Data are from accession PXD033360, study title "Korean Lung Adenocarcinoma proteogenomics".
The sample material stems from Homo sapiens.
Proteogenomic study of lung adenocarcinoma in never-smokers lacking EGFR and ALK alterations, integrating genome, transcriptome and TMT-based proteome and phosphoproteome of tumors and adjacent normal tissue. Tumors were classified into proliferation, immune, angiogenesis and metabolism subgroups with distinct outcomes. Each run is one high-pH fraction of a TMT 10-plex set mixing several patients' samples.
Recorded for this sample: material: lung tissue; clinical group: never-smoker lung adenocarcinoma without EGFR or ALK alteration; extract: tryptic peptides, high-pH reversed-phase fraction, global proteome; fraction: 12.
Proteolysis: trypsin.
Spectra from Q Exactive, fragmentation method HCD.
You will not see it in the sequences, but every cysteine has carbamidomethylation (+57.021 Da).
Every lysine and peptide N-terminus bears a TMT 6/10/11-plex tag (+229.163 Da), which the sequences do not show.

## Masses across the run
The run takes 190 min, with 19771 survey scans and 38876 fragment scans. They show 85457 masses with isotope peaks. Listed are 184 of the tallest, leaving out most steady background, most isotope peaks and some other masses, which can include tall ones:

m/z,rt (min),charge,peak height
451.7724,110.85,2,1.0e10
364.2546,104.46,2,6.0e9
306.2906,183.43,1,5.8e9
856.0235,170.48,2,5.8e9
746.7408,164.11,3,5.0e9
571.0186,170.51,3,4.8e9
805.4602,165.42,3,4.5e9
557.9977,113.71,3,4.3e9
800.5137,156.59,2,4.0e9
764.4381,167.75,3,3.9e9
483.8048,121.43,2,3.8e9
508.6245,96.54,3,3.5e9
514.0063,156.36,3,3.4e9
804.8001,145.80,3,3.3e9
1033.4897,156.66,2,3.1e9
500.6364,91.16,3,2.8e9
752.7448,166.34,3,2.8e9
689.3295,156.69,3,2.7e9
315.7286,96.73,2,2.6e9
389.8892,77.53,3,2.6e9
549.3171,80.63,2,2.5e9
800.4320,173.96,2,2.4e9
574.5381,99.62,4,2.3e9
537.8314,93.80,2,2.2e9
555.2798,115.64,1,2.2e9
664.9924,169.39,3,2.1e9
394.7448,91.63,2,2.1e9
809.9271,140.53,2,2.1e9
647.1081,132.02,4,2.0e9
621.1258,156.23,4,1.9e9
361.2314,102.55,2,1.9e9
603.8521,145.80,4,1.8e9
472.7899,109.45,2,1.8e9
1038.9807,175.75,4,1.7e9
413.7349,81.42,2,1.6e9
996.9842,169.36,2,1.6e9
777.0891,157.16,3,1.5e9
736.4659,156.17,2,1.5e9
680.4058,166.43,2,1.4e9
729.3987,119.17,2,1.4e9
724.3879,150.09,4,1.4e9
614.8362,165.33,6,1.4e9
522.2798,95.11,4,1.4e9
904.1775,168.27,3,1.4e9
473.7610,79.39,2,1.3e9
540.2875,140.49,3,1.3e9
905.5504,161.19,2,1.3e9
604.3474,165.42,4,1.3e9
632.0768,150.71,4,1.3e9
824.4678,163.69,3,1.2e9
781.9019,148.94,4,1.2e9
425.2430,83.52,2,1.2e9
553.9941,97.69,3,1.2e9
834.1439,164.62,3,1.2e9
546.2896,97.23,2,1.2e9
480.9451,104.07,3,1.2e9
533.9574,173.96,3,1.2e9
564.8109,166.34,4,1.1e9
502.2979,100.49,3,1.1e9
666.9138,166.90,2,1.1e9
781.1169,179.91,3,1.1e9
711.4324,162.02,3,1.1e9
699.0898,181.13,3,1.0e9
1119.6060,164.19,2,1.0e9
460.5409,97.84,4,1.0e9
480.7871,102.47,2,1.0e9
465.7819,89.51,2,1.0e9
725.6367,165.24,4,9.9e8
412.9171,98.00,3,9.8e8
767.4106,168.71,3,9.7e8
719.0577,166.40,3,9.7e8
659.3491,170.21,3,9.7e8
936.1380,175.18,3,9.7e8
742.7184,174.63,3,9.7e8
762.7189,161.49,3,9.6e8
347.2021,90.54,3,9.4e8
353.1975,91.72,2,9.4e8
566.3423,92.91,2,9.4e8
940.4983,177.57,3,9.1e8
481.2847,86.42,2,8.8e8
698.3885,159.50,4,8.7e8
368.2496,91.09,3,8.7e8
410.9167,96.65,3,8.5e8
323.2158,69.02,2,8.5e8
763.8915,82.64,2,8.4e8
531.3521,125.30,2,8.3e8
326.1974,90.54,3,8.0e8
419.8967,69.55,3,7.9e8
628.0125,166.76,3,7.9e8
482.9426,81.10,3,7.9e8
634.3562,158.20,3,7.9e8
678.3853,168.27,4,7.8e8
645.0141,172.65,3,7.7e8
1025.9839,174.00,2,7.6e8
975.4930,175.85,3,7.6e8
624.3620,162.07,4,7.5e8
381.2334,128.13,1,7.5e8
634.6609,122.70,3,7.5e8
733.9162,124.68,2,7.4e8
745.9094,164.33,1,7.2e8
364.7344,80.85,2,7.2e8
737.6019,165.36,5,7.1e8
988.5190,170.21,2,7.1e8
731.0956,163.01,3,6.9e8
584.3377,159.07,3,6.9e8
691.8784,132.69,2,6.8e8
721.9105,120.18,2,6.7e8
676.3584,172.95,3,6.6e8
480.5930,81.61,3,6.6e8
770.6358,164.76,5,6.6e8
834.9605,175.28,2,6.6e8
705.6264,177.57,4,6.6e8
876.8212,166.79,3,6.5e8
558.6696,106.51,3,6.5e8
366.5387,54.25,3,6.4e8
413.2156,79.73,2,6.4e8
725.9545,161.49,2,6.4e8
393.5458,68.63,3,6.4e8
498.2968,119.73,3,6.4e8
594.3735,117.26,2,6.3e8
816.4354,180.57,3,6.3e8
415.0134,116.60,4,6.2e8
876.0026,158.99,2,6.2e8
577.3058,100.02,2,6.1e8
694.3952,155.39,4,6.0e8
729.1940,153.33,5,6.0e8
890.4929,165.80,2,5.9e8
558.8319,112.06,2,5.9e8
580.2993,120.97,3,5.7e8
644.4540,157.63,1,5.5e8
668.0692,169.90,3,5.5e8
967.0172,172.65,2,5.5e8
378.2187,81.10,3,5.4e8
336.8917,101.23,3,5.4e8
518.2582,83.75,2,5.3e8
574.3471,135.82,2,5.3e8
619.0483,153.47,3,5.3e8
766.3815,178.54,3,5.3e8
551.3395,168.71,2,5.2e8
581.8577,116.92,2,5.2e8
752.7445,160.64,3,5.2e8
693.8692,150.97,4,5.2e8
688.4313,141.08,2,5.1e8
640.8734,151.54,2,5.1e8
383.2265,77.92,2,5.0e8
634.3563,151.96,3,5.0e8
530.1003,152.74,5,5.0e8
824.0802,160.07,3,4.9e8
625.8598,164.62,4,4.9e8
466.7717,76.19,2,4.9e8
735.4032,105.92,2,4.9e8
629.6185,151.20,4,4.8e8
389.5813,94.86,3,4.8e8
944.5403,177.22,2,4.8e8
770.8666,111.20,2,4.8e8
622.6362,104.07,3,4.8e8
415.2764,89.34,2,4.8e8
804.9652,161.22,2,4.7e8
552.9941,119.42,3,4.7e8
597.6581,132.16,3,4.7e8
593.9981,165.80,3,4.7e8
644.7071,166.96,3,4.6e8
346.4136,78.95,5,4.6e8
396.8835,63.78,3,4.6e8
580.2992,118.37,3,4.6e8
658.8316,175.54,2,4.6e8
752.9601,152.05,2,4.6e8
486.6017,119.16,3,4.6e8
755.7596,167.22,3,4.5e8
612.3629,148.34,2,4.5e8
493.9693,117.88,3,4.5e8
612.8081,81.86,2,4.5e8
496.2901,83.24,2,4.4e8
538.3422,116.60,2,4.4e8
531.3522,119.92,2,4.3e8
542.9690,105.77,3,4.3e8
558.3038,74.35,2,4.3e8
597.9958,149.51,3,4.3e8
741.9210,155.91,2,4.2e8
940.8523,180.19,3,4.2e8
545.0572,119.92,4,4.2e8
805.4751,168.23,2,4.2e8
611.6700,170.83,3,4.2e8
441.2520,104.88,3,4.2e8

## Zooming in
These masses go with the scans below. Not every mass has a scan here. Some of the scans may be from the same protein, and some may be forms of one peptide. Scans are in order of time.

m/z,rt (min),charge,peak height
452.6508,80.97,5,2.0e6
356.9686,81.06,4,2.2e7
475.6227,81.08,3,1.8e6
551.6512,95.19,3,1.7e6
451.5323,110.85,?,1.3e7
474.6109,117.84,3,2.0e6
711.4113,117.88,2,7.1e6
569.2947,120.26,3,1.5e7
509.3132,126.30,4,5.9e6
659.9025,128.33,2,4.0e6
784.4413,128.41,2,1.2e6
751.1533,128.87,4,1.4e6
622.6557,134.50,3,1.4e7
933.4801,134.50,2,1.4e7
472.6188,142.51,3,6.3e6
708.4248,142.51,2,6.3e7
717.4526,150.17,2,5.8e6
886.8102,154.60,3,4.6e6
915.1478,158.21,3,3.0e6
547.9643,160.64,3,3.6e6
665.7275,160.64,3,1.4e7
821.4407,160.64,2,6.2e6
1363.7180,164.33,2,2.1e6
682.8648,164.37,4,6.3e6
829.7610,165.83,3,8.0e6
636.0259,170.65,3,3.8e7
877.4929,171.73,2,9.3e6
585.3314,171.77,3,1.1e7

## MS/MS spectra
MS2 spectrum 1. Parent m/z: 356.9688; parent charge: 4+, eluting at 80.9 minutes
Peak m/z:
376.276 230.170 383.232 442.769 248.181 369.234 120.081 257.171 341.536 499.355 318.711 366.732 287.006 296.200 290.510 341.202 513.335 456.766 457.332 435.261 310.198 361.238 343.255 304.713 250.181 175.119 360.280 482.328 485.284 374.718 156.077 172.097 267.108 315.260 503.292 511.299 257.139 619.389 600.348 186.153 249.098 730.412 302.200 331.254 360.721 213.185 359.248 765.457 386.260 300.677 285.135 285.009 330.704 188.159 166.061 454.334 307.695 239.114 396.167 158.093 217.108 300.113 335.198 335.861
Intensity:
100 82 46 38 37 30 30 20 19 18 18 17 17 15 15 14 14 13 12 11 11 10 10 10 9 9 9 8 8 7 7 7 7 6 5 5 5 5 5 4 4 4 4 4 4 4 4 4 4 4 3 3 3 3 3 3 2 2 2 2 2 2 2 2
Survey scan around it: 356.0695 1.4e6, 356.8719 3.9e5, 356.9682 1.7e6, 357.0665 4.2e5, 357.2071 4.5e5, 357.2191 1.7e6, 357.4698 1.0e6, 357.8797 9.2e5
ID: LRHEFHK
Certainty: 99%
Explained peaks: 120.081 -> Imm-F, 230.170 -> tag ion, 239.114 -> int HE-28, 249.098 -> int HE-18, 250.181 -> b2^2, 257.139 -> int FH-28, 257.171 -> y2^2, 267.108 -> int HE, 285.135 -> int FH, 310.198 -> b3-17^2, 315.260 -> a1, 318.711 -> b3^2, 330.704 -> y3^2, 343.255 -> b1, 359.248 -> y1-17, 374.718 -> b4-17^2, 376.276 -> y1, 383.232 -> b4^2, 456.766 -> b5^2, 482.328 -> b2-17, 499.355 -> b2, 513.335 -> y2, 619.389 -> b3-17, 765.457 -> b4

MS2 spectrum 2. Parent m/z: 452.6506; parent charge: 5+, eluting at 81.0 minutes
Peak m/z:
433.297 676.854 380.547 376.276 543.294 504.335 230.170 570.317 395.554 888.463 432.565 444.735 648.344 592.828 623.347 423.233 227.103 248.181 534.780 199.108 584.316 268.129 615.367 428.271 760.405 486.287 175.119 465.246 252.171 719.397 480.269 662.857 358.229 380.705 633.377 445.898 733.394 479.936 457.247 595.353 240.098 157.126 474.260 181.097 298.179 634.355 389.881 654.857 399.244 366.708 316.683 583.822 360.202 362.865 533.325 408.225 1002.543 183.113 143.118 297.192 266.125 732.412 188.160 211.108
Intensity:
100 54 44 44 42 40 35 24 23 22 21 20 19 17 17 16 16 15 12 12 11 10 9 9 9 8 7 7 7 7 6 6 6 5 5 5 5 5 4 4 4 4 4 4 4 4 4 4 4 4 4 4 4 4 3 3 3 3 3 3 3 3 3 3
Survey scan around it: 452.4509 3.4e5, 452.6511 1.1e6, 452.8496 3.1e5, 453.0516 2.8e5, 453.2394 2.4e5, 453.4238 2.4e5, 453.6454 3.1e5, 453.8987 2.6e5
ID: QQHHQPM(ox)VQGIPEAGK
Certainty: 75%
Close rivals: QQHHQPMVQGIP(ox)EAGK - 10%; QQHHQP(ox)MVQGIPEAGK - 5%
The doubt is over which residue is modified.
Explained peaks for the first candidate: 230.170 -> tag ion, 358.229 -> b1, 376.276 -> y1, 380.705 -> b4^2, 433.297 -> y2, 444.735 -> b5^2, 486.287 -> b2, 504.335 -> y3, 595.353 -> a3, 615.367 -> y4-18, 623.347 -> b3, 633.377 -> y4, 732.412 -> a4, 760.405 -> b4, 888.463 -> b5

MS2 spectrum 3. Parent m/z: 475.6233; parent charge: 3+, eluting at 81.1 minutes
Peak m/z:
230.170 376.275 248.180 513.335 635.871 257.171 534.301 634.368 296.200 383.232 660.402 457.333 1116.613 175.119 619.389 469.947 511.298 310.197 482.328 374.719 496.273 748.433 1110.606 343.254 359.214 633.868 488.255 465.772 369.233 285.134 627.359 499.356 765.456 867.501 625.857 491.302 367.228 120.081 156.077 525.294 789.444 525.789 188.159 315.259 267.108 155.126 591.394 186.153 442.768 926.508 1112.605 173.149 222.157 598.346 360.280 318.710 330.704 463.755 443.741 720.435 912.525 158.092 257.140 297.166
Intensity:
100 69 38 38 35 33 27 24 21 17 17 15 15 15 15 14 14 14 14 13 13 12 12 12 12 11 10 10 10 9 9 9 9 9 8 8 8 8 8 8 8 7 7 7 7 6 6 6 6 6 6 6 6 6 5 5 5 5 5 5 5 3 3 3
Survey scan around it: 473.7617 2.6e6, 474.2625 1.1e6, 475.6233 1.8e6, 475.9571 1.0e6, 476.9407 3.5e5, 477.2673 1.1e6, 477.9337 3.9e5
Same neutral mass as scan 1, in a different charge state and at about the same time. Recurring here: that scan's b2, b3^2, b4, b4^2, y1, y2, y2^2 and y3^2.
ID: LRHEFHK
Certainty: 99%
Explained peaks: 120.081 -> Imm-F, 230.170 -> tag ion, 257.171 -> y2^2, 310.197 -> b3-17^2, 315.259 -> a1, 318.710 -> b3^2, 330.704 -> y3^2, 343.254 -> b1, 374.719 -> b4-17^2, 376.275 -> y1, 383.232 -> b4^2, 463.755 -> y5^2, 469.947 -> precursor-17^3, 482.328 -> b2-17, 499.356 -> b2, 513.335 -> y2, 525.294 -> b6^2, 619.389 -> b3-17, 660.402 -> y3, 748.433 -> b4-17, 765.456 -> b4, 789.444 -> y4, 912.525 -> b5, 926.508 -> y5

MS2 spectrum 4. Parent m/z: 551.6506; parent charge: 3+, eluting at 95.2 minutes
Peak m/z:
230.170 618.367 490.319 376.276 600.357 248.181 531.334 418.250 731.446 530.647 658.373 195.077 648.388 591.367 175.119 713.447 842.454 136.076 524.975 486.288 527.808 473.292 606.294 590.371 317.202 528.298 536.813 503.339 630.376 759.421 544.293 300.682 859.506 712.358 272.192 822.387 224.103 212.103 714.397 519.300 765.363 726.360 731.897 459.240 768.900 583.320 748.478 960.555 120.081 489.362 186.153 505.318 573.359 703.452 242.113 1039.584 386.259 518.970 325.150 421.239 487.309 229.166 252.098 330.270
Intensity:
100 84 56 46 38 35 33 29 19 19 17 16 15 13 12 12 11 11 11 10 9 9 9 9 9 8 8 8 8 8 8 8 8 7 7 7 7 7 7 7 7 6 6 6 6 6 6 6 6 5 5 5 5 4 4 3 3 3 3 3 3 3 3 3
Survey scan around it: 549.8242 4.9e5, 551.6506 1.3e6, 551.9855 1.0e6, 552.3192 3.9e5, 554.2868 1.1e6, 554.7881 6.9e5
ID: unidentified

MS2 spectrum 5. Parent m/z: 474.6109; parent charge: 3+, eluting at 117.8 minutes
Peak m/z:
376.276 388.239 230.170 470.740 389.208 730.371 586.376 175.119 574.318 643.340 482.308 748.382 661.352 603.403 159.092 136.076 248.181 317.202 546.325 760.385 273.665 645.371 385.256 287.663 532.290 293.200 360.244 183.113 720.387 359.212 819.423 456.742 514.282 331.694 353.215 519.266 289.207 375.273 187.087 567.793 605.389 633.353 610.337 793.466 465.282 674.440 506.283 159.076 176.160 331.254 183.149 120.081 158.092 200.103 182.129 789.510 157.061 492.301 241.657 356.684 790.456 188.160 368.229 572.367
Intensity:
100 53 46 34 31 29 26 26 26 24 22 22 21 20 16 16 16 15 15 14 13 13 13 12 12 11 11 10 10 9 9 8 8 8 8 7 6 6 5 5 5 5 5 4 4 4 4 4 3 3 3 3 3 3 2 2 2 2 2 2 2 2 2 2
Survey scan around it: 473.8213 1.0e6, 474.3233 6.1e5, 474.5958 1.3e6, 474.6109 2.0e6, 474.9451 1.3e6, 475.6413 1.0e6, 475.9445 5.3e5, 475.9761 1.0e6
ID: SAWSSAQVK
Certainty: 99%
Explained peaks: 159.076 -> int SA, 159.092 -> Imm-W, 200.103 -> int AQ, 230.170 -> tag ion, 289.207 -> a1, 317.202 -> b1, 360.244 -> a2, 376.276 -> y1, 388.239 -> b2, 546.325 -> a3, 574.318 -> b3, 586.376 -> y3-17, 603.403 -> y3, 633.353 -> a4, 643.340 -> b4-18, 661.352 -> b4, 674.440 -> y4, 720.387 -> a5, 730.371 -> b5-18, 748.382 -> b5, 819.423 -> b6

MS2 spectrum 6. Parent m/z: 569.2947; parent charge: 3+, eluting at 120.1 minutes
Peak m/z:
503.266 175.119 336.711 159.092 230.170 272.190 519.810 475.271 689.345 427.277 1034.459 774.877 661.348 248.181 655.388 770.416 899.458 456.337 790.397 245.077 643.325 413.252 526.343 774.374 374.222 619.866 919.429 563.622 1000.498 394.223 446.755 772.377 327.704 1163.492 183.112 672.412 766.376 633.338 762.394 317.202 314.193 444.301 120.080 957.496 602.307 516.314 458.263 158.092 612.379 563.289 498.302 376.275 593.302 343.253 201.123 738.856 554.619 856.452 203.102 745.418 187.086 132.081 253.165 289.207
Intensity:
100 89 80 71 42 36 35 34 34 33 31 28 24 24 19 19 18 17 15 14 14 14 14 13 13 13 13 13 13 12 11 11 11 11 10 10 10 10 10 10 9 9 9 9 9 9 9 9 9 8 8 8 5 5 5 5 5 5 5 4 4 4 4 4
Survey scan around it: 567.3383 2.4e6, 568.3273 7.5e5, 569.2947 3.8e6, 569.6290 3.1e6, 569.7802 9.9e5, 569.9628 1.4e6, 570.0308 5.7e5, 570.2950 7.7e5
ID: SGEWTEDEVLRR
Certainty: 99%
Explained peaks: 158.092 -> y1-17, 159.092 -> Imm-W, 175.119 -> y1, 230.170 -> tag ion, 245.077 -> int ED, 272.190 -> y4^2, 289.207 -> a1, 314.193 -> y2-17, 317.202 -> b1, 327.704 -> y5-18^2, 336.711 -> y5^2, 374.222 -> b2, 394.223 -> y6^2, 427.277 -> y3-17, 444.301 -> y3, 475.271 -> a3, 498.302 -> int EVLR, 503.266 -> b3, 526.343 -> y4-17, 563.289 -> precursor-18^3, 563.622 -> precursor-17^3, 593.302 -> y9-18^2, 602.307 -> y9^2, 655.388 -> y5-17, 661.348 -> a4, 672.412 -> y5, 689.345 -> b4, 762.394 -> a5, 766.376 -> b11^2, 770.416 -> y6-17, 772.377 -> b5-18, 790.397 -> b5, 899.458 -> y7-17, 919.429 -> b6, 1000.498 -> y8-17, 1034.459 -> b7, 1163.492 -> b8

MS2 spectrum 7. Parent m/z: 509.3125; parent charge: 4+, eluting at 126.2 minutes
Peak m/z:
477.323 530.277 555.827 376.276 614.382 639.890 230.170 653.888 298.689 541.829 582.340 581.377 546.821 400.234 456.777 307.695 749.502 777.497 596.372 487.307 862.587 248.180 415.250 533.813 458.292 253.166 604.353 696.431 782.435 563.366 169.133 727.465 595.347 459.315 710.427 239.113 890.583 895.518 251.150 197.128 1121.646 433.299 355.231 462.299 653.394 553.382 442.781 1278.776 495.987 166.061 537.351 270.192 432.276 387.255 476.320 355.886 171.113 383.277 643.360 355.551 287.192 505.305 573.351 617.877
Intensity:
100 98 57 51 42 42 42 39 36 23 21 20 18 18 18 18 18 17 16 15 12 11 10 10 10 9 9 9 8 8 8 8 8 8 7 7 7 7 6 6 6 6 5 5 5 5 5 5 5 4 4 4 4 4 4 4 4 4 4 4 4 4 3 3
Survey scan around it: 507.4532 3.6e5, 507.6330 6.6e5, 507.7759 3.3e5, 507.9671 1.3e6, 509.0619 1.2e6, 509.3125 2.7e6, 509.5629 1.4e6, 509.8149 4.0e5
ID: GQDIRIPTPVIHTK at M+1
Certainty: 99%
Explained peaks: 169.133 -> int PV-28, 197.128 -> int PV, 230.170 -> tag ion, 239.113 -> int HT, 251.150 -> int IH, 270.192 -> int IR, 287.192 -> b1, 298.689 -> y3-18^2, 307.695 -> y3^2, 355.231 -> y4-18^2, 376.276 -> y1, 383.277 -> int IRI, 387.255 -> a2, 400.234 -> b5^2, 415.250 -> b2, 456.777 -> b6^2, 459.315 -> y2-18, 462.299 -> y6^2, 477.323 -> y2, 505.305 -> b7^2, 530.277 -> b3, 546.821 -> b8-18^2, 555.827 -> b8^2, 595.347 -> b9-18^2, 596.372 -> y3-18, 604.353 -> b9^2, 614.382 -> y3, 643.360 -> b4, 653.888 -> b10^2, 710.427 -> b11^2, 727.465 -> y4, 782.435 -> b5-17, 895.518 -> b6-17

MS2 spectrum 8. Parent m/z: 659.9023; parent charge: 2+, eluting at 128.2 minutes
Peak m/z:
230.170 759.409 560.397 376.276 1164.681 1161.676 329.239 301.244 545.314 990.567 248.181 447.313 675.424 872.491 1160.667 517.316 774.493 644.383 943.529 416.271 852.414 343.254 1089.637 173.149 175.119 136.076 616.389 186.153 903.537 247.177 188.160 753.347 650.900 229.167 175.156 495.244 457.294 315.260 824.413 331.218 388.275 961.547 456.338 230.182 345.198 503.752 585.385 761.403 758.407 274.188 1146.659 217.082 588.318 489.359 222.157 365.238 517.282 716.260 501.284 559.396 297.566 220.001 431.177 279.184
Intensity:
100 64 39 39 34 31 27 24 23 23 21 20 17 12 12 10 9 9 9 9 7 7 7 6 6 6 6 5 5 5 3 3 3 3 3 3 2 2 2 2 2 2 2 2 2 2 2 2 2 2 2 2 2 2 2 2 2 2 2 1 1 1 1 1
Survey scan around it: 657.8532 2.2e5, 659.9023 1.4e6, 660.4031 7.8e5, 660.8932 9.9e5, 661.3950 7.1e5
ID: VSEVDIAK
Certainty: 99%
Explained peaks: 217.082 -> int SE, 230.170 -> tag ion, 301.244 -> a1, 329.239 -> b1, 376.276 -> y1, 388.275 -> a2, 416.271 -> b2, 431.177 -> int SEVD, 447.313 -> y2, 517.316 -> a3, 545.314 -> b3, 560.397 -> y3, 616.389 -> a4, 644.383 -> b4, 650.900 -> precursor-18^2, 675.424 -> y4, 759.409 -> b5, 774.493 -> y5, 872.491 -> b6, 903.537 -> y6, 943.529 -> b7, 990.567 -> y7

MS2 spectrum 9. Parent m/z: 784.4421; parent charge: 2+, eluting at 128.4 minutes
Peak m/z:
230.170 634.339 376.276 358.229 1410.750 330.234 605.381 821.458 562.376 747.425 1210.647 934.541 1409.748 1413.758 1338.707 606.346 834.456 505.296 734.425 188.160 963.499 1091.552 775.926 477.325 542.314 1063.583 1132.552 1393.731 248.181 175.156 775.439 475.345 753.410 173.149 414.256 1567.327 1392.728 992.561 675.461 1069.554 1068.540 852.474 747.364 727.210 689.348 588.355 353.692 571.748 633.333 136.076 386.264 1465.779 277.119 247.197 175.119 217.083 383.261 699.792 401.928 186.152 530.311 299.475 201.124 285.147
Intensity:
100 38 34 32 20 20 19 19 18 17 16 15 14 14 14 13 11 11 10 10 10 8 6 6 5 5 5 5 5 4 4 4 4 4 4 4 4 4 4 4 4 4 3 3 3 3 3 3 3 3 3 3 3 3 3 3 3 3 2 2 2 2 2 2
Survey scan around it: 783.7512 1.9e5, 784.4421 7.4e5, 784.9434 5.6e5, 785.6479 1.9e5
ID: QFELSEQTK
Certainty: 99%
Explained peaks: 201.124 -> int LS, 217.083 -> int SE, 230.170 -> tag ion, 277.119 -> int FE, 330.234 -> a1, 358.229 -> b1, 376.276 -> y1, 477.325 -> y2, 505.296 -> b2, 588.355 -> y3-17, 605.381 -> y3, 606.346 -> a3, 634.339 -> b3, 734.425 -> y4, 747.425 -> b4, 775.439 -> precursor-18^2, 775.926 -> precursor-17^2, 821.458 -> y5, 834.456 -> b5, 934.541 -> y6, 963.499 -> b6, 1063.583 -> y7, 1091.552 -> b7, 1210.647 -> y8

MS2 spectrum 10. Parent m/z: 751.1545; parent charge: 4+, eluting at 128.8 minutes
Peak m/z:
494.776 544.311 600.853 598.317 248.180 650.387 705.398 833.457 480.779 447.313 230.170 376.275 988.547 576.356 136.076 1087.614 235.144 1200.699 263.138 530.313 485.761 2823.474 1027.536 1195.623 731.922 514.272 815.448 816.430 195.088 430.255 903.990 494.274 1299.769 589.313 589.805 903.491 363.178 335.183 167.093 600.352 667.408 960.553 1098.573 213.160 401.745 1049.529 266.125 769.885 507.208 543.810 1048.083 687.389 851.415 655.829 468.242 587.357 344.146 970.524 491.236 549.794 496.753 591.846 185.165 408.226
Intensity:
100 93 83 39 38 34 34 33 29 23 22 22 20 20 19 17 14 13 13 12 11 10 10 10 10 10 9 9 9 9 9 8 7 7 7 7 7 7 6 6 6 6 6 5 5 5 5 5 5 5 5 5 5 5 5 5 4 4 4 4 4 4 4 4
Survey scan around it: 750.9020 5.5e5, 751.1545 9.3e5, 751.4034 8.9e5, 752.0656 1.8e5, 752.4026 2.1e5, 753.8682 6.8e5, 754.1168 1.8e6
ID: no peptide assigned

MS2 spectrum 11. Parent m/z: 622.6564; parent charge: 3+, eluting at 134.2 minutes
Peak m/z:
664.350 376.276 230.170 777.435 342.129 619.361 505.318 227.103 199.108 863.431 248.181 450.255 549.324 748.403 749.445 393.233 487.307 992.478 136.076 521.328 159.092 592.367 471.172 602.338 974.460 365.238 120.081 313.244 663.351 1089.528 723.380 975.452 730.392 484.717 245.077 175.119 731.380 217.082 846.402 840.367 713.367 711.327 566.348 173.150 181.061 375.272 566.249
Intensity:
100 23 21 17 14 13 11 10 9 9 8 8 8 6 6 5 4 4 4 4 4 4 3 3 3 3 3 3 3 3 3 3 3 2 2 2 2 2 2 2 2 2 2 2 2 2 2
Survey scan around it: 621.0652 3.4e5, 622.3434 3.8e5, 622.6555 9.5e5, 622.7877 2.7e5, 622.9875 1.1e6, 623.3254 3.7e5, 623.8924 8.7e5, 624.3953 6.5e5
ID: YGVDIPEDENEK
Certainty: 99%
Explained peaks: 136.076 -> Imm-Y, 199.108 -> int PE-28, 217.082 -> int ED-28, 227.103 -> int PE, 230.170 -> tag ion, 245.077 -> int ED, 342.129 -> int PED, 365.238 -> a1, 376.276 -> y1, 393.233 -> b1, 450.255 -> b2, 471.172 -> int PEDE, 487.307 -> y2-18, 505.318 -> y2, 521.328 -> a3, 549.324 -> b3, 602.338 -> y3-17, 619.361 -> y3, 664.350 -> b4, 730.392 -> y4-18, 731.380 -> y4-17, 748.403 -> y4, 777.435 -> b5, 846.402 -> y5-17, 863.431 -> y5, 974.460 -> y6-18, 975.452 -> y6-17, 992.478 -> y6, 1089.528 -> y7

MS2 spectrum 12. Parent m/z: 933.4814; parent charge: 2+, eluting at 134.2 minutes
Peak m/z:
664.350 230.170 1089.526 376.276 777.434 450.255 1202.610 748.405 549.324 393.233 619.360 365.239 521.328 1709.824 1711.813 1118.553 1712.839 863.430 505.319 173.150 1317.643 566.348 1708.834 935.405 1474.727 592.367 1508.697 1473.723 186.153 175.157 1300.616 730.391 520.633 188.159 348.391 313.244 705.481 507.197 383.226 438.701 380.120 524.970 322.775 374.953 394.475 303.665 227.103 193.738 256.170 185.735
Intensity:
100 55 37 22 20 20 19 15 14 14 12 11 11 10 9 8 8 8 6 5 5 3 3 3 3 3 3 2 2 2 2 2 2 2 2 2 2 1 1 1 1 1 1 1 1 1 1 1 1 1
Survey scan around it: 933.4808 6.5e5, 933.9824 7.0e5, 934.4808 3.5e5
Same neutral mass as scan 11, in a different charge state and at about the same time. The peaks in common include scan 11's b4, b5, y1, y2, y3, y4, y5 and y7.
ID: YGVDIPEDENEK
Certainty: 99%
Explained peaks: 227.103 -> int PE, 230.170 -> tag ion, 365.239 -> a1, 376.276 -> y1, 393.233 -> b1, 450.255 -> b2, 505.319 -> y2, 521.328 -> a3, 549.324 -> b3, 619.360 -> y3, 664.350 -> b4, 730.391 -> y4-18, 748.405 -> y4, 777.434 -> b5, 863.430 -> y5, 1089.526 -> y7, 1118.553 -> b8, 1202.610 -> y8, 1300.616 -> y9-17, 1317.643 -> y9, 1473.723 -> y11, 1474.727 -> y11+i

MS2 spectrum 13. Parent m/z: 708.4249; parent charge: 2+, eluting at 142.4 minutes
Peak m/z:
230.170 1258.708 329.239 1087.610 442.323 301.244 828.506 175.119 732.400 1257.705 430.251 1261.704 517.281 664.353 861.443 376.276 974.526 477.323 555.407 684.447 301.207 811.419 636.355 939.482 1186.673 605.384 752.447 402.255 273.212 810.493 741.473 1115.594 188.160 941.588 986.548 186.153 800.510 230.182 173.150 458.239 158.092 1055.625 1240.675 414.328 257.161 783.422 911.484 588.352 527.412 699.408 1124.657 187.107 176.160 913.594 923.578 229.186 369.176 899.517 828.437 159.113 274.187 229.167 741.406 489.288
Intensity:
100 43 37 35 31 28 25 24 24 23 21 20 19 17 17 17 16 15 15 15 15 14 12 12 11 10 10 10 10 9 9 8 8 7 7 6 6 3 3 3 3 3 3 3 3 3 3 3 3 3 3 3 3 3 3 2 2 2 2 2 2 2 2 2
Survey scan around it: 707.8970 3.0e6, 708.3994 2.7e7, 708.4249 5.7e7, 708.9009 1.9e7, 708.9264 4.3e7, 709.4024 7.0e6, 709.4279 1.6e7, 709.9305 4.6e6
ID: VLIEGSINSVR
Certainty: 99%
Explained peaks: 158.092 -> y1-17, 159.113 -> int SV-28, 175.119 -> y1, 187.107 -> int SV, 230.170 -> tag ion, 257.161 -> y2-17, 274.187 -> y2, 301.244 -> a1, 329.239 -> b1, 414.328 -> a2, 442.323 -> b2, 458.239 -> y4-17, 527.412 -> a3, 555.407 -> b3, 588.352 -> y5, 684.447 -> b4, 732.400 -> y7, 741.473 -> b5, 800.510 -> a6, 810.493 -> b6-18, 828.506 -> b6, 861.443 -> y8, 913.594 -> a7, 923.578 -> b7-18, 941.588 -> b7, 974.526 -> y9, 1055.625 -> b8, 1087.610 -> y10, 1124.657 -> b9-18
Further peaks fit a co-eluting peptide: AESFFQTK [z=2] - 376.276 -> y1, 430.251 -> b2, 477.323 -> y2, 517.281 -> b3, 605.384 -> y3, 664.353 -> b4, 752.447 -> y4, 811.419 -> b5, 899.517 -> y5, 939.482 -> b6, 986.548 -> y6, 1115.594 -> y7

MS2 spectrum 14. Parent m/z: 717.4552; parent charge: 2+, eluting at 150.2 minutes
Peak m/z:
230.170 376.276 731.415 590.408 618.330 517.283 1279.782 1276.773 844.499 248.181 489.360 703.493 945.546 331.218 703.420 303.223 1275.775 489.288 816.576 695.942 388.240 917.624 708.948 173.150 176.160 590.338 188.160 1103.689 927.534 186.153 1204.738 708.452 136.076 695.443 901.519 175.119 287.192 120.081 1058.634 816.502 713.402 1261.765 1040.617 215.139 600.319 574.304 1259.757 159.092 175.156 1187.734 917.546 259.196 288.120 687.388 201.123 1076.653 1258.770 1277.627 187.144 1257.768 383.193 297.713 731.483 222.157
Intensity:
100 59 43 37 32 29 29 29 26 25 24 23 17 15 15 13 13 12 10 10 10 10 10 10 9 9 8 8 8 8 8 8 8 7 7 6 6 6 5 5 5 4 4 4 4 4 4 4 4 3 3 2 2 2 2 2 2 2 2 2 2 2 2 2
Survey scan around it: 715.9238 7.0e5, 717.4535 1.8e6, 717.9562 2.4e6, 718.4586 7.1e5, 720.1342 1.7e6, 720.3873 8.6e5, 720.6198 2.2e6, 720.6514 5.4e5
ID: TGETLLTLK
Certainty: 99%
Explained peaks: 187.144 -> int TL-28, 215.139 -> int TL, 230.170 -> tag ion, 288.120 -> int GET, 303.223 -> a1, 331.218 -> b1, 376.276 -> y1, 388.240 -> b2, 489.288 -> a3, 489.360 -> y2, 517.283 -> b3, 590.338 -> a4, 590.408 -> y3, 600.319 -> b4-18, 618.330 -> b4, 703.420 -> a5, 703.493 -> y4, 708.452 -> precursor-18^2, 708.948 -> precursor-18^2+i, 713.402 -> b5-18, 731.415 -> b5, 816.502 -> a6, 816.576 -> y5, 844.499 -> b6, 917.546 -> a7, 917.624 -> y6, 927.534 -> b7-18, 945.546 -> b7, 1040.617 -> b8-18, 1058.634 -> b8, 1103.689 -> y8

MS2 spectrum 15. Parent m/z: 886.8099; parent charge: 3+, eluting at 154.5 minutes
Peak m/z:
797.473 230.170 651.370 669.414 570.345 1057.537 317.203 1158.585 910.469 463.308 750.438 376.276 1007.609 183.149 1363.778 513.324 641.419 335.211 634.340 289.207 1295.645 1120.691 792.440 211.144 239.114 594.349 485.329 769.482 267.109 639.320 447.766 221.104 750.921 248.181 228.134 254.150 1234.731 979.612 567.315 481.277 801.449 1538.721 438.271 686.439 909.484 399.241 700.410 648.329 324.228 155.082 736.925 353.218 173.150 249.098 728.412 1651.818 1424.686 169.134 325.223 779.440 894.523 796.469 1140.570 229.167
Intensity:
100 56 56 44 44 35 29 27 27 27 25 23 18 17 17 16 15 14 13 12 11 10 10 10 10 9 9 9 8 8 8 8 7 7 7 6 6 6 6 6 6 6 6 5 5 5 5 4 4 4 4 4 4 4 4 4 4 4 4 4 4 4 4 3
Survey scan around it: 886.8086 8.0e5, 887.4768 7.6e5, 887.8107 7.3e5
ID: SPVGVQPILNEHTFCVGMSK
Certainty: 99%
Explained peaks: 183.149 -> int PI-28, 211.144 -> int PI, 221.104 -> int HT-18, 228.134 -> int VQ, 230.170 -> tag ion, 239.114 -> int HT, 249.098 -> int EH-18, 254.150 -> int PVG, 267.109 -> int EH, 289.207 -> a1, 317.203 -> b1, 324.228 -> int PIL, 353.218 -> int PVGV, 376.276 -> y1, 438.271 -> int VQPI, 463.308 -> y2, 481.277 -> int PVGVQ, 485.329 -> a3, 513.324 -> b3, 567.315 -> int PILNE, 570.345 -> b4, 594.349 -> y3, 634.340 -> y4-17, 639.320 -> y9-18^2, 641.419 -> a5, 648.329 -> y9^2, 651.370 -> y4, 669.414 -> b5, 750.438 -> y5, 750.921 -> b12^2, 769.482 -> a6, 792.440 -> b13-18^2, 797.473 -> b6, 801.449 -> b13^2, 894.523 -> b7, 910.469 -> y6, 979.612 -> a8, 1007.609 -> b8, 1057.537 -> y7, 1120.691 -> b9, 1140.570 -> y8-18, 1158.585 -> y8, 1234.731 -> b10, 1295.645 -> y9, 1363.778 -> b11, 1424.686 -> y10, 1538.721 -> y11, 1651.818 -> y12

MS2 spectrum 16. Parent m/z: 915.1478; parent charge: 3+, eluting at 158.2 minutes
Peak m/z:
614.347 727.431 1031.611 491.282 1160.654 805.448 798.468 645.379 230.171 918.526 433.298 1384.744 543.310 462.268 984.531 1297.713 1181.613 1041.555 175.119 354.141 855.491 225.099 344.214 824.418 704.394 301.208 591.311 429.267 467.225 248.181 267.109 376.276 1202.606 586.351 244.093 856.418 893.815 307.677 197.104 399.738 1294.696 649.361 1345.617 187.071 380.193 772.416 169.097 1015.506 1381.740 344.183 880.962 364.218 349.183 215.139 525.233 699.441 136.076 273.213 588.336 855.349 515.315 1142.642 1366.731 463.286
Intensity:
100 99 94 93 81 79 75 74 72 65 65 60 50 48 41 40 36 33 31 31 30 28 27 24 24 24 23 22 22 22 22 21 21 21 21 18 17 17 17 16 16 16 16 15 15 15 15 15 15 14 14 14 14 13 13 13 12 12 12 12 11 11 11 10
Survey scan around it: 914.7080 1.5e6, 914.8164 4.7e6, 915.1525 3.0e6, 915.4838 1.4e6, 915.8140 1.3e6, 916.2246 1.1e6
ID: AQNAIAGEGM(ox)GISHELITLEISSR at M+1
Certainty: 99%
Explained peaks: 175.119 -> y1, 187.071 -> int GE, 197.104 -> int SH-28, 215.139 -> int IT, 225.099 -> int SH, 230.171 -> tag ion, 244.093 -> int GEG, 267.109 -> int HE, 273.213 -> a1, 301.208 -> b1, 344.183 -> int TLE, 349.183 -> y3, 354.141 -> int SHE, 380.193 -> int HEL, 429.267 -> b2, 462.268 -> y4, 467.225 -> int ISHE, 515.315 -> a3, 543.310 -> b3, 586.351 -> a4, 591.311 -> y5, 614.347 -> b4, 649.361 -> y11^2, 699.441 -> a5, 704.394 -> y6, 727.431 -> b5, 798.468 -> b6, 805.448 -> y7, 855.491 -> b7, 856.418 -> b15^2, 918.526 -> y8, 984.531 -> b8, 1031.611 -> y9, 1041.555 -> b9, 1142.642 -> y10-18, 1160.654 -> y10, 1181.613 -> b11-64, 1294.696 -> b12-64, 1297.713 -> y11, 1366.731 -> y12-18, 1384.744 -> y12

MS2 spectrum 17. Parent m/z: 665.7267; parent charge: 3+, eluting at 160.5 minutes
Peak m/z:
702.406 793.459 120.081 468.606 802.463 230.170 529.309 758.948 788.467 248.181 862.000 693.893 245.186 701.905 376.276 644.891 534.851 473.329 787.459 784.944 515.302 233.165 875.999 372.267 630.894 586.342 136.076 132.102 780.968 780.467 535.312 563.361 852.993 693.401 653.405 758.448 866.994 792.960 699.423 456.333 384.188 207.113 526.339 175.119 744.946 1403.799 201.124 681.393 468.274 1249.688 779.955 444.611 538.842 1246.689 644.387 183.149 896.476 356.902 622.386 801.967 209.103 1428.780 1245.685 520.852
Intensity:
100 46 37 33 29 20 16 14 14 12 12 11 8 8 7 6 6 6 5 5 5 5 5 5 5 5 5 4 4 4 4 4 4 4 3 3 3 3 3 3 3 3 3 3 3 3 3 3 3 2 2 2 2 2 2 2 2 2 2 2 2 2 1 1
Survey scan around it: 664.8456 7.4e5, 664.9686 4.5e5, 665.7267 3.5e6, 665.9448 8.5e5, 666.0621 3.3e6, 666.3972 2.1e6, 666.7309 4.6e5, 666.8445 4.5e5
ID: RKPVEGYDISFLI
Certainty: 99%
Explained peaks: 120.081 -> Imm-F, 132.102 -> y1, 136.076 -> Imm-Y, 201.124 -> int IS, 230.170 -> tag ion, 245.186 -> y2, 372.267 -> b2^2, 526.339 -> b5-17^2, 534.851 -> b5^2, 563.361 -> b6^2, 644.891 -> b7^2, 693.401 -> b8-18^2, 693.893 -> b8-17^2, 702.406 -> b8^2, 758.948 -> b9^2, 793.459 -> b10-18^2, 802.463 -> b10^2, 866.994 -> b11-18^2, 875.999 -> b11^2, 1403.799 -> b8

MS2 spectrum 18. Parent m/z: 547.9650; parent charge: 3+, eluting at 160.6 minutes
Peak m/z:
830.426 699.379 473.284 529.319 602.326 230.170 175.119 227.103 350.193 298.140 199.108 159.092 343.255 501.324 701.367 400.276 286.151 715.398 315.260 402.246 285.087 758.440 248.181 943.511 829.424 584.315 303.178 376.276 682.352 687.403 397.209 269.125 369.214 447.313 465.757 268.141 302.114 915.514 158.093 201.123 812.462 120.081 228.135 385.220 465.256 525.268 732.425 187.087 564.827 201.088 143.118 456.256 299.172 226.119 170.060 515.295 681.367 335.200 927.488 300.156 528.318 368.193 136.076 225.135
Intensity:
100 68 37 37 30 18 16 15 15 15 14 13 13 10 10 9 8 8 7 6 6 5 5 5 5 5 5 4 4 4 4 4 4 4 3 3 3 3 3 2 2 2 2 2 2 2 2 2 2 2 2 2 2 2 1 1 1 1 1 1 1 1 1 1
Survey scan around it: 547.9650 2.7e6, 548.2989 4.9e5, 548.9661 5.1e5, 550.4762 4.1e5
ID: LGEWDLPEAVQR
Certainty: 99%
Explained peaks: 158.093 -> y1-17, 159.092 -> Imm-W, 175.119 -> y1, 199.108 -> int PE-28, 201.088 -> int EA, 227.103 -> int PE, 228.135 -> int VQ, 230.170 -> tag ion, 286.151 -> y2-17, 298.140 -> int PEA, 299.172 -> int AVQ, 300.156 -> int EAV, 302.114 -> int WD, 303.178 -> y2, 315.260 -> a1, 343.255 -> b1, 350.193 -> y6^2, 385.220 -> y3-17, 397.209 -> int PEAV, 400.276 -> b2, 402.246 -> y3, 456.256 -> y4-17, 473.284 -> y4, 501.324 -> a3, 525.268 -> int PEAVQ, 529.319 -> b3, 584.315 -> y5-18, 602.326 -> y5, 681.367 -> y6-18, 682.352 -> y6-17, 687.403 -> a4, 699.379 -> y6, 715.398 -> b4, 812.462 -> y7, 830.426 -> b5, 915.514 -> a6, 927.488 -> y8, 943.511 -> b6

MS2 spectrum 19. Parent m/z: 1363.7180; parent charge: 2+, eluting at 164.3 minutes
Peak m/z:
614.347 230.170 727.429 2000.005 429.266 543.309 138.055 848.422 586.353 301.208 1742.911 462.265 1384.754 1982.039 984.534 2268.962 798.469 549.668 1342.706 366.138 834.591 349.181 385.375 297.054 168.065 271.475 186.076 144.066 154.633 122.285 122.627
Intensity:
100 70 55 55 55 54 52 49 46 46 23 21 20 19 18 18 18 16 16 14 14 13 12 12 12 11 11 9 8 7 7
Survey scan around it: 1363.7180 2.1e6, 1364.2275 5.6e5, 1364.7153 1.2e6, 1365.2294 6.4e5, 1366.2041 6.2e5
ID: AQNAIAGEGMGISHELITLEISSR
Certainty: 90%
Explained peaks: 230.170 -> tag ion, 301.208 -> b1, 349.181 -> y3, 429.266 -> b2, 462.265 -> y4, 543.309 -> b3, 586.353 -> a4, 614.347 -> b4, 727.429 -> b5, 798.469 -> b6, 848.422 -> b15^2, 984.534 -> b8, 1342.706 -> b12, 1384.754 -> y12, 1742.911 -> y16, 2000.005 -> y19

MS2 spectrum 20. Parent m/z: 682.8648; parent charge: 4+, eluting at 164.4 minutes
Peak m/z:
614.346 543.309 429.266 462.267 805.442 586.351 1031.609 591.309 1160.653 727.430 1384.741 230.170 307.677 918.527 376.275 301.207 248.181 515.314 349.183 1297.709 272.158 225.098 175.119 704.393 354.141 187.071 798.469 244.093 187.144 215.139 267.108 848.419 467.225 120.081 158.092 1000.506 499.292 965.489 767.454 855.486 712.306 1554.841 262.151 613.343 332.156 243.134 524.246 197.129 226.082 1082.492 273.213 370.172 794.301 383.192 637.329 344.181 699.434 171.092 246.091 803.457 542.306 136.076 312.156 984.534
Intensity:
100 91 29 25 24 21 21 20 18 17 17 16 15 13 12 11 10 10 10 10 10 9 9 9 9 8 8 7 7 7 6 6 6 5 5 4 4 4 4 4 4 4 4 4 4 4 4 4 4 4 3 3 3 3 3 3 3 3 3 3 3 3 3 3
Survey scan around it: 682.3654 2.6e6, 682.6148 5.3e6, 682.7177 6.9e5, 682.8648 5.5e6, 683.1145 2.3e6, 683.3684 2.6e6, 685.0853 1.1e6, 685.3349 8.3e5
ID: AQNAIAGEGMGISHELITLEISSR at M+2
Certainty: 99%
Explained peaks: 158.092 -> y1-17, 175.119 -> y1, 187.071 -> int GE, 187.144 -> int IT-28, 197.129 -> int IT-18, 215.139 -> int IT, 225.098 -> int SH, 226.082 -> int GEG-18, 230.170 -> tag ion, 243.134 -> int EL, 244.093 -> int GEG, 246.091 -> int GMG, 262.151 -> y2, 267.108 -> int HE, 273.213 -> a1, 301.207 -> b1, 332.156 -> y3-17, 344.181 -> int TLE, 349.183 -> y3, 354.141 -> int SHE, 429.266 -> b2, 462.267 -> y4, 467.225 -> int ISHE, 515.314 -> a3, 543.309 -> b3, 586.351 -> a4, 591.309 -> y5, 614.346 -> b4, 699.434 -> a5, 704.393 -> y6, 727.430 -> b5, 798.469 -> b6, 805.442 -> y7, 848.419 -> b15^2, 855.486 -> b7, 918.527 -> y8, 984.534 -> b8, 1000.506 -> y19^2, 1031.609 -> y9, 1160.653 -> y10, 1297.709 -> y11, 1384.741 -> y12, 1554.841 -> y14

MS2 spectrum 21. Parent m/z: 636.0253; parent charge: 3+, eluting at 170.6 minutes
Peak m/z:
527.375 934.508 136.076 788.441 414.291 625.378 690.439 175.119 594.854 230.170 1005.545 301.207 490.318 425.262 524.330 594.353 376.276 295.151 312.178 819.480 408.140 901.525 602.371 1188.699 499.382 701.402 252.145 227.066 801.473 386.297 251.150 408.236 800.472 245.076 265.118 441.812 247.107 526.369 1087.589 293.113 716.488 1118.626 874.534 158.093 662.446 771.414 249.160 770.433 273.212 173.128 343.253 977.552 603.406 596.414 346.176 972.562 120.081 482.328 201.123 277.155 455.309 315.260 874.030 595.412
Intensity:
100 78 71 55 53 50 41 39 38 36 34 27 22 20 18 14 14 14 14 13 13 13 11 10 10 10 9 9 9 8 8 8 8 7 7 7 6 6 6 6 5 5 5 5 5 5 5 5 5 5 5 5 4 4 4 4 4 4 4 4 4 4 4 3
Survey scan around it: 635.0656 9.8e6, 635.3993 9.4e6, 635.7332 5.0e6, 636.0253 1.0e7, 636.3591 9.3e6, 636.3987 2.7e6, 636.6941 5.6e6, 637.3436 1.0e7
ID: ALLYEDALYTVLHR
Certainty: 99%
Explained peaks: 136.076 -> Imm-Y, 158.093 -> y1-17, 173.128 -> int TV-28, 175.119 -> y1, 201.123 -> int TV, 227.066 -> int ED-18, 230.170 -> tag ion, 245.076 -> int ED, 247.107 -> int YT-18, 249.160 -> int LY-28, 251.150 -> int LH, 265.118 -> int YT, 273.212 -> a1, 277.155 -> int LY, 293.113 -> int YE, 295.151 -> y2-17, 301.207 -> b1, 312.178 -> y2, 386.297 -> a2, 408.140 -> int YED, 408.236 -> y3-17, 414.291 -> b2, 425.262 -> y3, 499.382 -> a3, 524.330 -> y4, 527.375 -> b3, 625.378 -> y5, 662.446 -> a4, 690.439 -> b4, 770.433 -> y6-18, 771.414 -> y6-17, 788.441 -> y6, 801.473 -> b5-18, 819.480 -> b5, 901.525 -> y7, 934.508 -> b6, 972.562 -> y8, 977.552 -> a7, 1005.545 -> b7, 1087.589 -> y9, 1118.626 -> b8

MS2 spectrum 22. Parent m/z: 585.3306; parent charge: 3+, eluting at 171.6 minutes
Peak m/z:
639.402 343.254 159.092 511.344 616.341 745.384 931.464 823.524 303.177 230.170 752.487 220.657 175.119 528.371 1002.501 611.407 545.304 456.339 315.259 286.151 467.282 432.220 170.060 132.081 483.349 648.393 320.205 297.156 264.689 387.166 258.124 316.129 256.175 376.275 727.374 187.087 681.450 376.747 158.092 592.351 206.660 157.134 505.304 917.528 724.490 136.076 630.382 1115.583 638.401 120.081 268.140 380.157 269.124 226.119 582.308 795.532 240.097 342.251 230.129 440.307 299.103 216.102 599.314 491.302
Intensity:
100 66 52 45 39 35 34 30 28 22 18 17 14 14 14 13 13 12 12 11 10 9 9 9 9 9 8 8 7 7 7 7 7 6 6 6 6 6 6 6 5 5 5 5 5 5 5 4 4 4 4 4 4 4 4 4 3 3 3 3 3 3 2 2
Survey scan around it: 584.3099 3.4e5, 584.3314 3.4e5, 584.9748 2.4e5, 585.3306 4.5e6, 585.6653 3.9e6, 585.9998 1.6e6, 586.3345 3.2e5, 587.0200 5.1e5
ID: LPAQLAWEALEQR
Certainty: 99%
Explained peaks: 158.092 -> y1-17, 159.092 -> Imm-W, 175.119 -> y1, 230.129 -> int AW-28, 230.170 -> tag ion, 258.124 -> int AW, 286.151 -> y2-17, 297.156 -> int PAQ, 303.177 -> y2, 315.259 -> a1, 316.129 -> int WE, 343.254 -> b1, 387.166 -> int AWE, 432.220 -> y3, 440.307 -> b2, 483.349 -> a3, 511.344 -> b3, 545.304 -> y4, 599.314 -> y5-17, 611.407 -> a4, 616.341 -> y5, 639.402 -> b4, 724.490 -> a5, 727.374 -> y6-18, 745.384 -> y6, 752.487 -> b5, 795.532 -> a6, 823.524 -> b6, 931.464 -> y7, 1002.501 -> y8, 1115.583 -> y9

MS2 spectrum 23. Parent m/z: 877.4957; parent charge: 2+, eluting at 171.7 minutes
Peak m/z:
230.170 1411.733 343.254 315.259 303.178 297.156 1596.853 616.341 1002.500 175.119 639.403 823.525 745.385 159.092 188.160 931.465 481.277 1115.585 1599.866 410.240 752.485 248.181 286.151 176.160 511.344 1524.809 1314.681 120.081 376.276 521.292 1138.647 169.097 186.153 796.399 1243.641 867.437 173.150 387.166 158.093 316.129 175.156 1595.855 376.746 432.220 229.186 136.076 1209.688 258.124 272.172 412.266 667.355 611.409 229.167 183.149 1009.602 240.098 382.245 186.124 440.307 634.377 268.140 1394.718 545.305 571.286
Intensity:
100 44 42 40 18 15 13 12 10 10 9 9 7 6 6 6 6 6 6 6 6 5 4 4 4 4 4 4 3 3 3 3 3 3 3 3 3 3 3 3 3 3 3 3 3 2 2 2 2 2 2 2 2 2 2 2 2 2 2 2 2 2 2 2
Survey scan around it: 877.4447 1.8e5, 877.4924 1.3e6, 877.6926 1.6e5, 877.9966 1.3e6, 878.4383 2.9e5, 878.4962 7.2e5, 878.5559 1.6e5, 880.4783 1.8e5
The same neutral mass as scan 22, at another charge and at about the same time. Shared peaks include scan 22's y2, y3, y4, y5, y6, y7, y8 and y9.
ID: LPAQLAWEALEQR
Certainty: 99%
Explained peaks: 158.093 -> y1-17, 159.092 -> Imm-W, 169.097 -> int PA, 175.119 -> y1, 230.170 -> tag ion, 258.124 -> int AW, 286.151 -> y2-17, 297.156 -> int PAQ, 303.178 -> y2, 315.259 -> a1, 316.129 -> int WE, 343.254 -> b1, 387.166 -> int AWE, 410.240 -> int PAQL, 432.220 -> y3, 440.307 -> b2, 481.277 -> int PAQLA, 511.344 -> b3, 545.305 -> y4, 611.409 -> a4, 616.341 -> y5, 639.403 -> b4, 667.355 -> int PAQLAW, 745.385 -> y6, 752.485 -> b5, 823.525 -> b6, 931.465 -> y7, 1002.500 -> y8, 1009.602 -> b7, 1115.585 -> y9, 1138.647 -> b8, 1209.688 -> b9, 1243.641 -> y10, 1314.681 -> y11, 1394.718 -> y12-17, 1411.733 -> y12

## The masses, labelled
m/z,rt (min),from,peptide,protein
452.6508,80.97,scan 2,QQHHQPM(ox)VQGIPEAGK (site uncertain),UNC13D
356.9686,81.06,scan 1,LRHEFHK,MX1
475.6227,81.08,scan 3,LRHEFHK,MX1
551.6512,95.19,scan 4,unlabelled,-
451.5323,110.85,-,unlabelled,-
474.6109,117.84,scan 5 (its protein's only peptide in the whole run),SAWSSAQVK,NCEH1 (rests on one peptide)
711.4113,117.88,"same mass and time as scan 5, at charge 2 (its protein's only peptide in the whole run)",SAWSSAQVK,NCEH1 (rests on one peptide)
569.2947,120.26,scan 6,SGEWTEDEVLRR,CAPS
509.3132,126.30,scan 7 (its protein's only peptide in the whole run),GQDIRIPTPVIHTK at M+1,CKMT1A (rests on one peptide)
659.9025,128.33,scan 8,VSEVDIAK,MX1
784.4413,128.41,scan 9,QFELSEQTK,TATDN1
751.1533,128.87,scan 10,unlabelled,-
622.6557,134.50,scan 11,YGVDIPEDENEK,MX1
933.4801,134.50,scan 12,YGVDIPEDENEK,MX1
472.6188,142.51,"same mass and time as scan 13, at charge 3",VLIEGSINSVR,ARPC4
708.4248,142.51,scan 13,VLIEGSINSVR,ARPC4
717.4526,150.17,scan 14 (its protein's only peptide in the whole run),TGETLLTLK,TLR2 (rests on one peptide)
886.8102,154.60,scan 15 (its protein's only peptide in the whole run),SPVGVQPILNEHTFCVGMSK,HPR (rests on one peptide)
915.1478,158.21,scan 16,AQNAIAGEGM(ox)GISHELITLEISSR at M+1,MX1
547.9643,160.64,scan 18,LGEWDLPEAVQR,TARS2
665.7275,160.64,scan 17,RKPVEGYDISFLI,ARPC4
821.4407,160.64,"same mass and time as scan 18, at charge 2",LGEWDLPEAVQR,TARS2
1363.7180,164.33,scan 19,AQNAIAGEGMGISHELITLEISSR,MX1
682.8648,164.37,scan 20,AQNAIAGEGMGISHELITLEISSR at M+2,MX1
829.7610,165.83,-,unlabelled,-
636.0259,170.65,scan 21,ALLYEDALYTVLHR,UNC13D
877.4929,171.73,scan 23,LPAQLAWEALEQR,UNC13D
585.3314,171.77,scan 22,LPAQLAWEALEQR,UNC13D

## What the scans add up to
- Scans 1, 3, 8, 11, 12, 16, 19 and 20: 4 peptides of Interferon-induced GTP-binding protein Mx1 (MX1, P20591). These scans cover residues 3-10, 146-169, 360-371 and 407-413 of its 662 residues.
- Scans 2, 21, 22 and 23: 3 peptides of Protein unc-13 homolog D (UNC13D, Q70J99). These scans cover residues 53-66, 474-489 and 715-727 of its 1090 residues.
- Scans 13 and 17: 2 peptides of Actin-related protein 2/3 complex subunit 4 (ARPC4, P59998). These scans cover residues 61-71 and 106-118 of its 168 residues.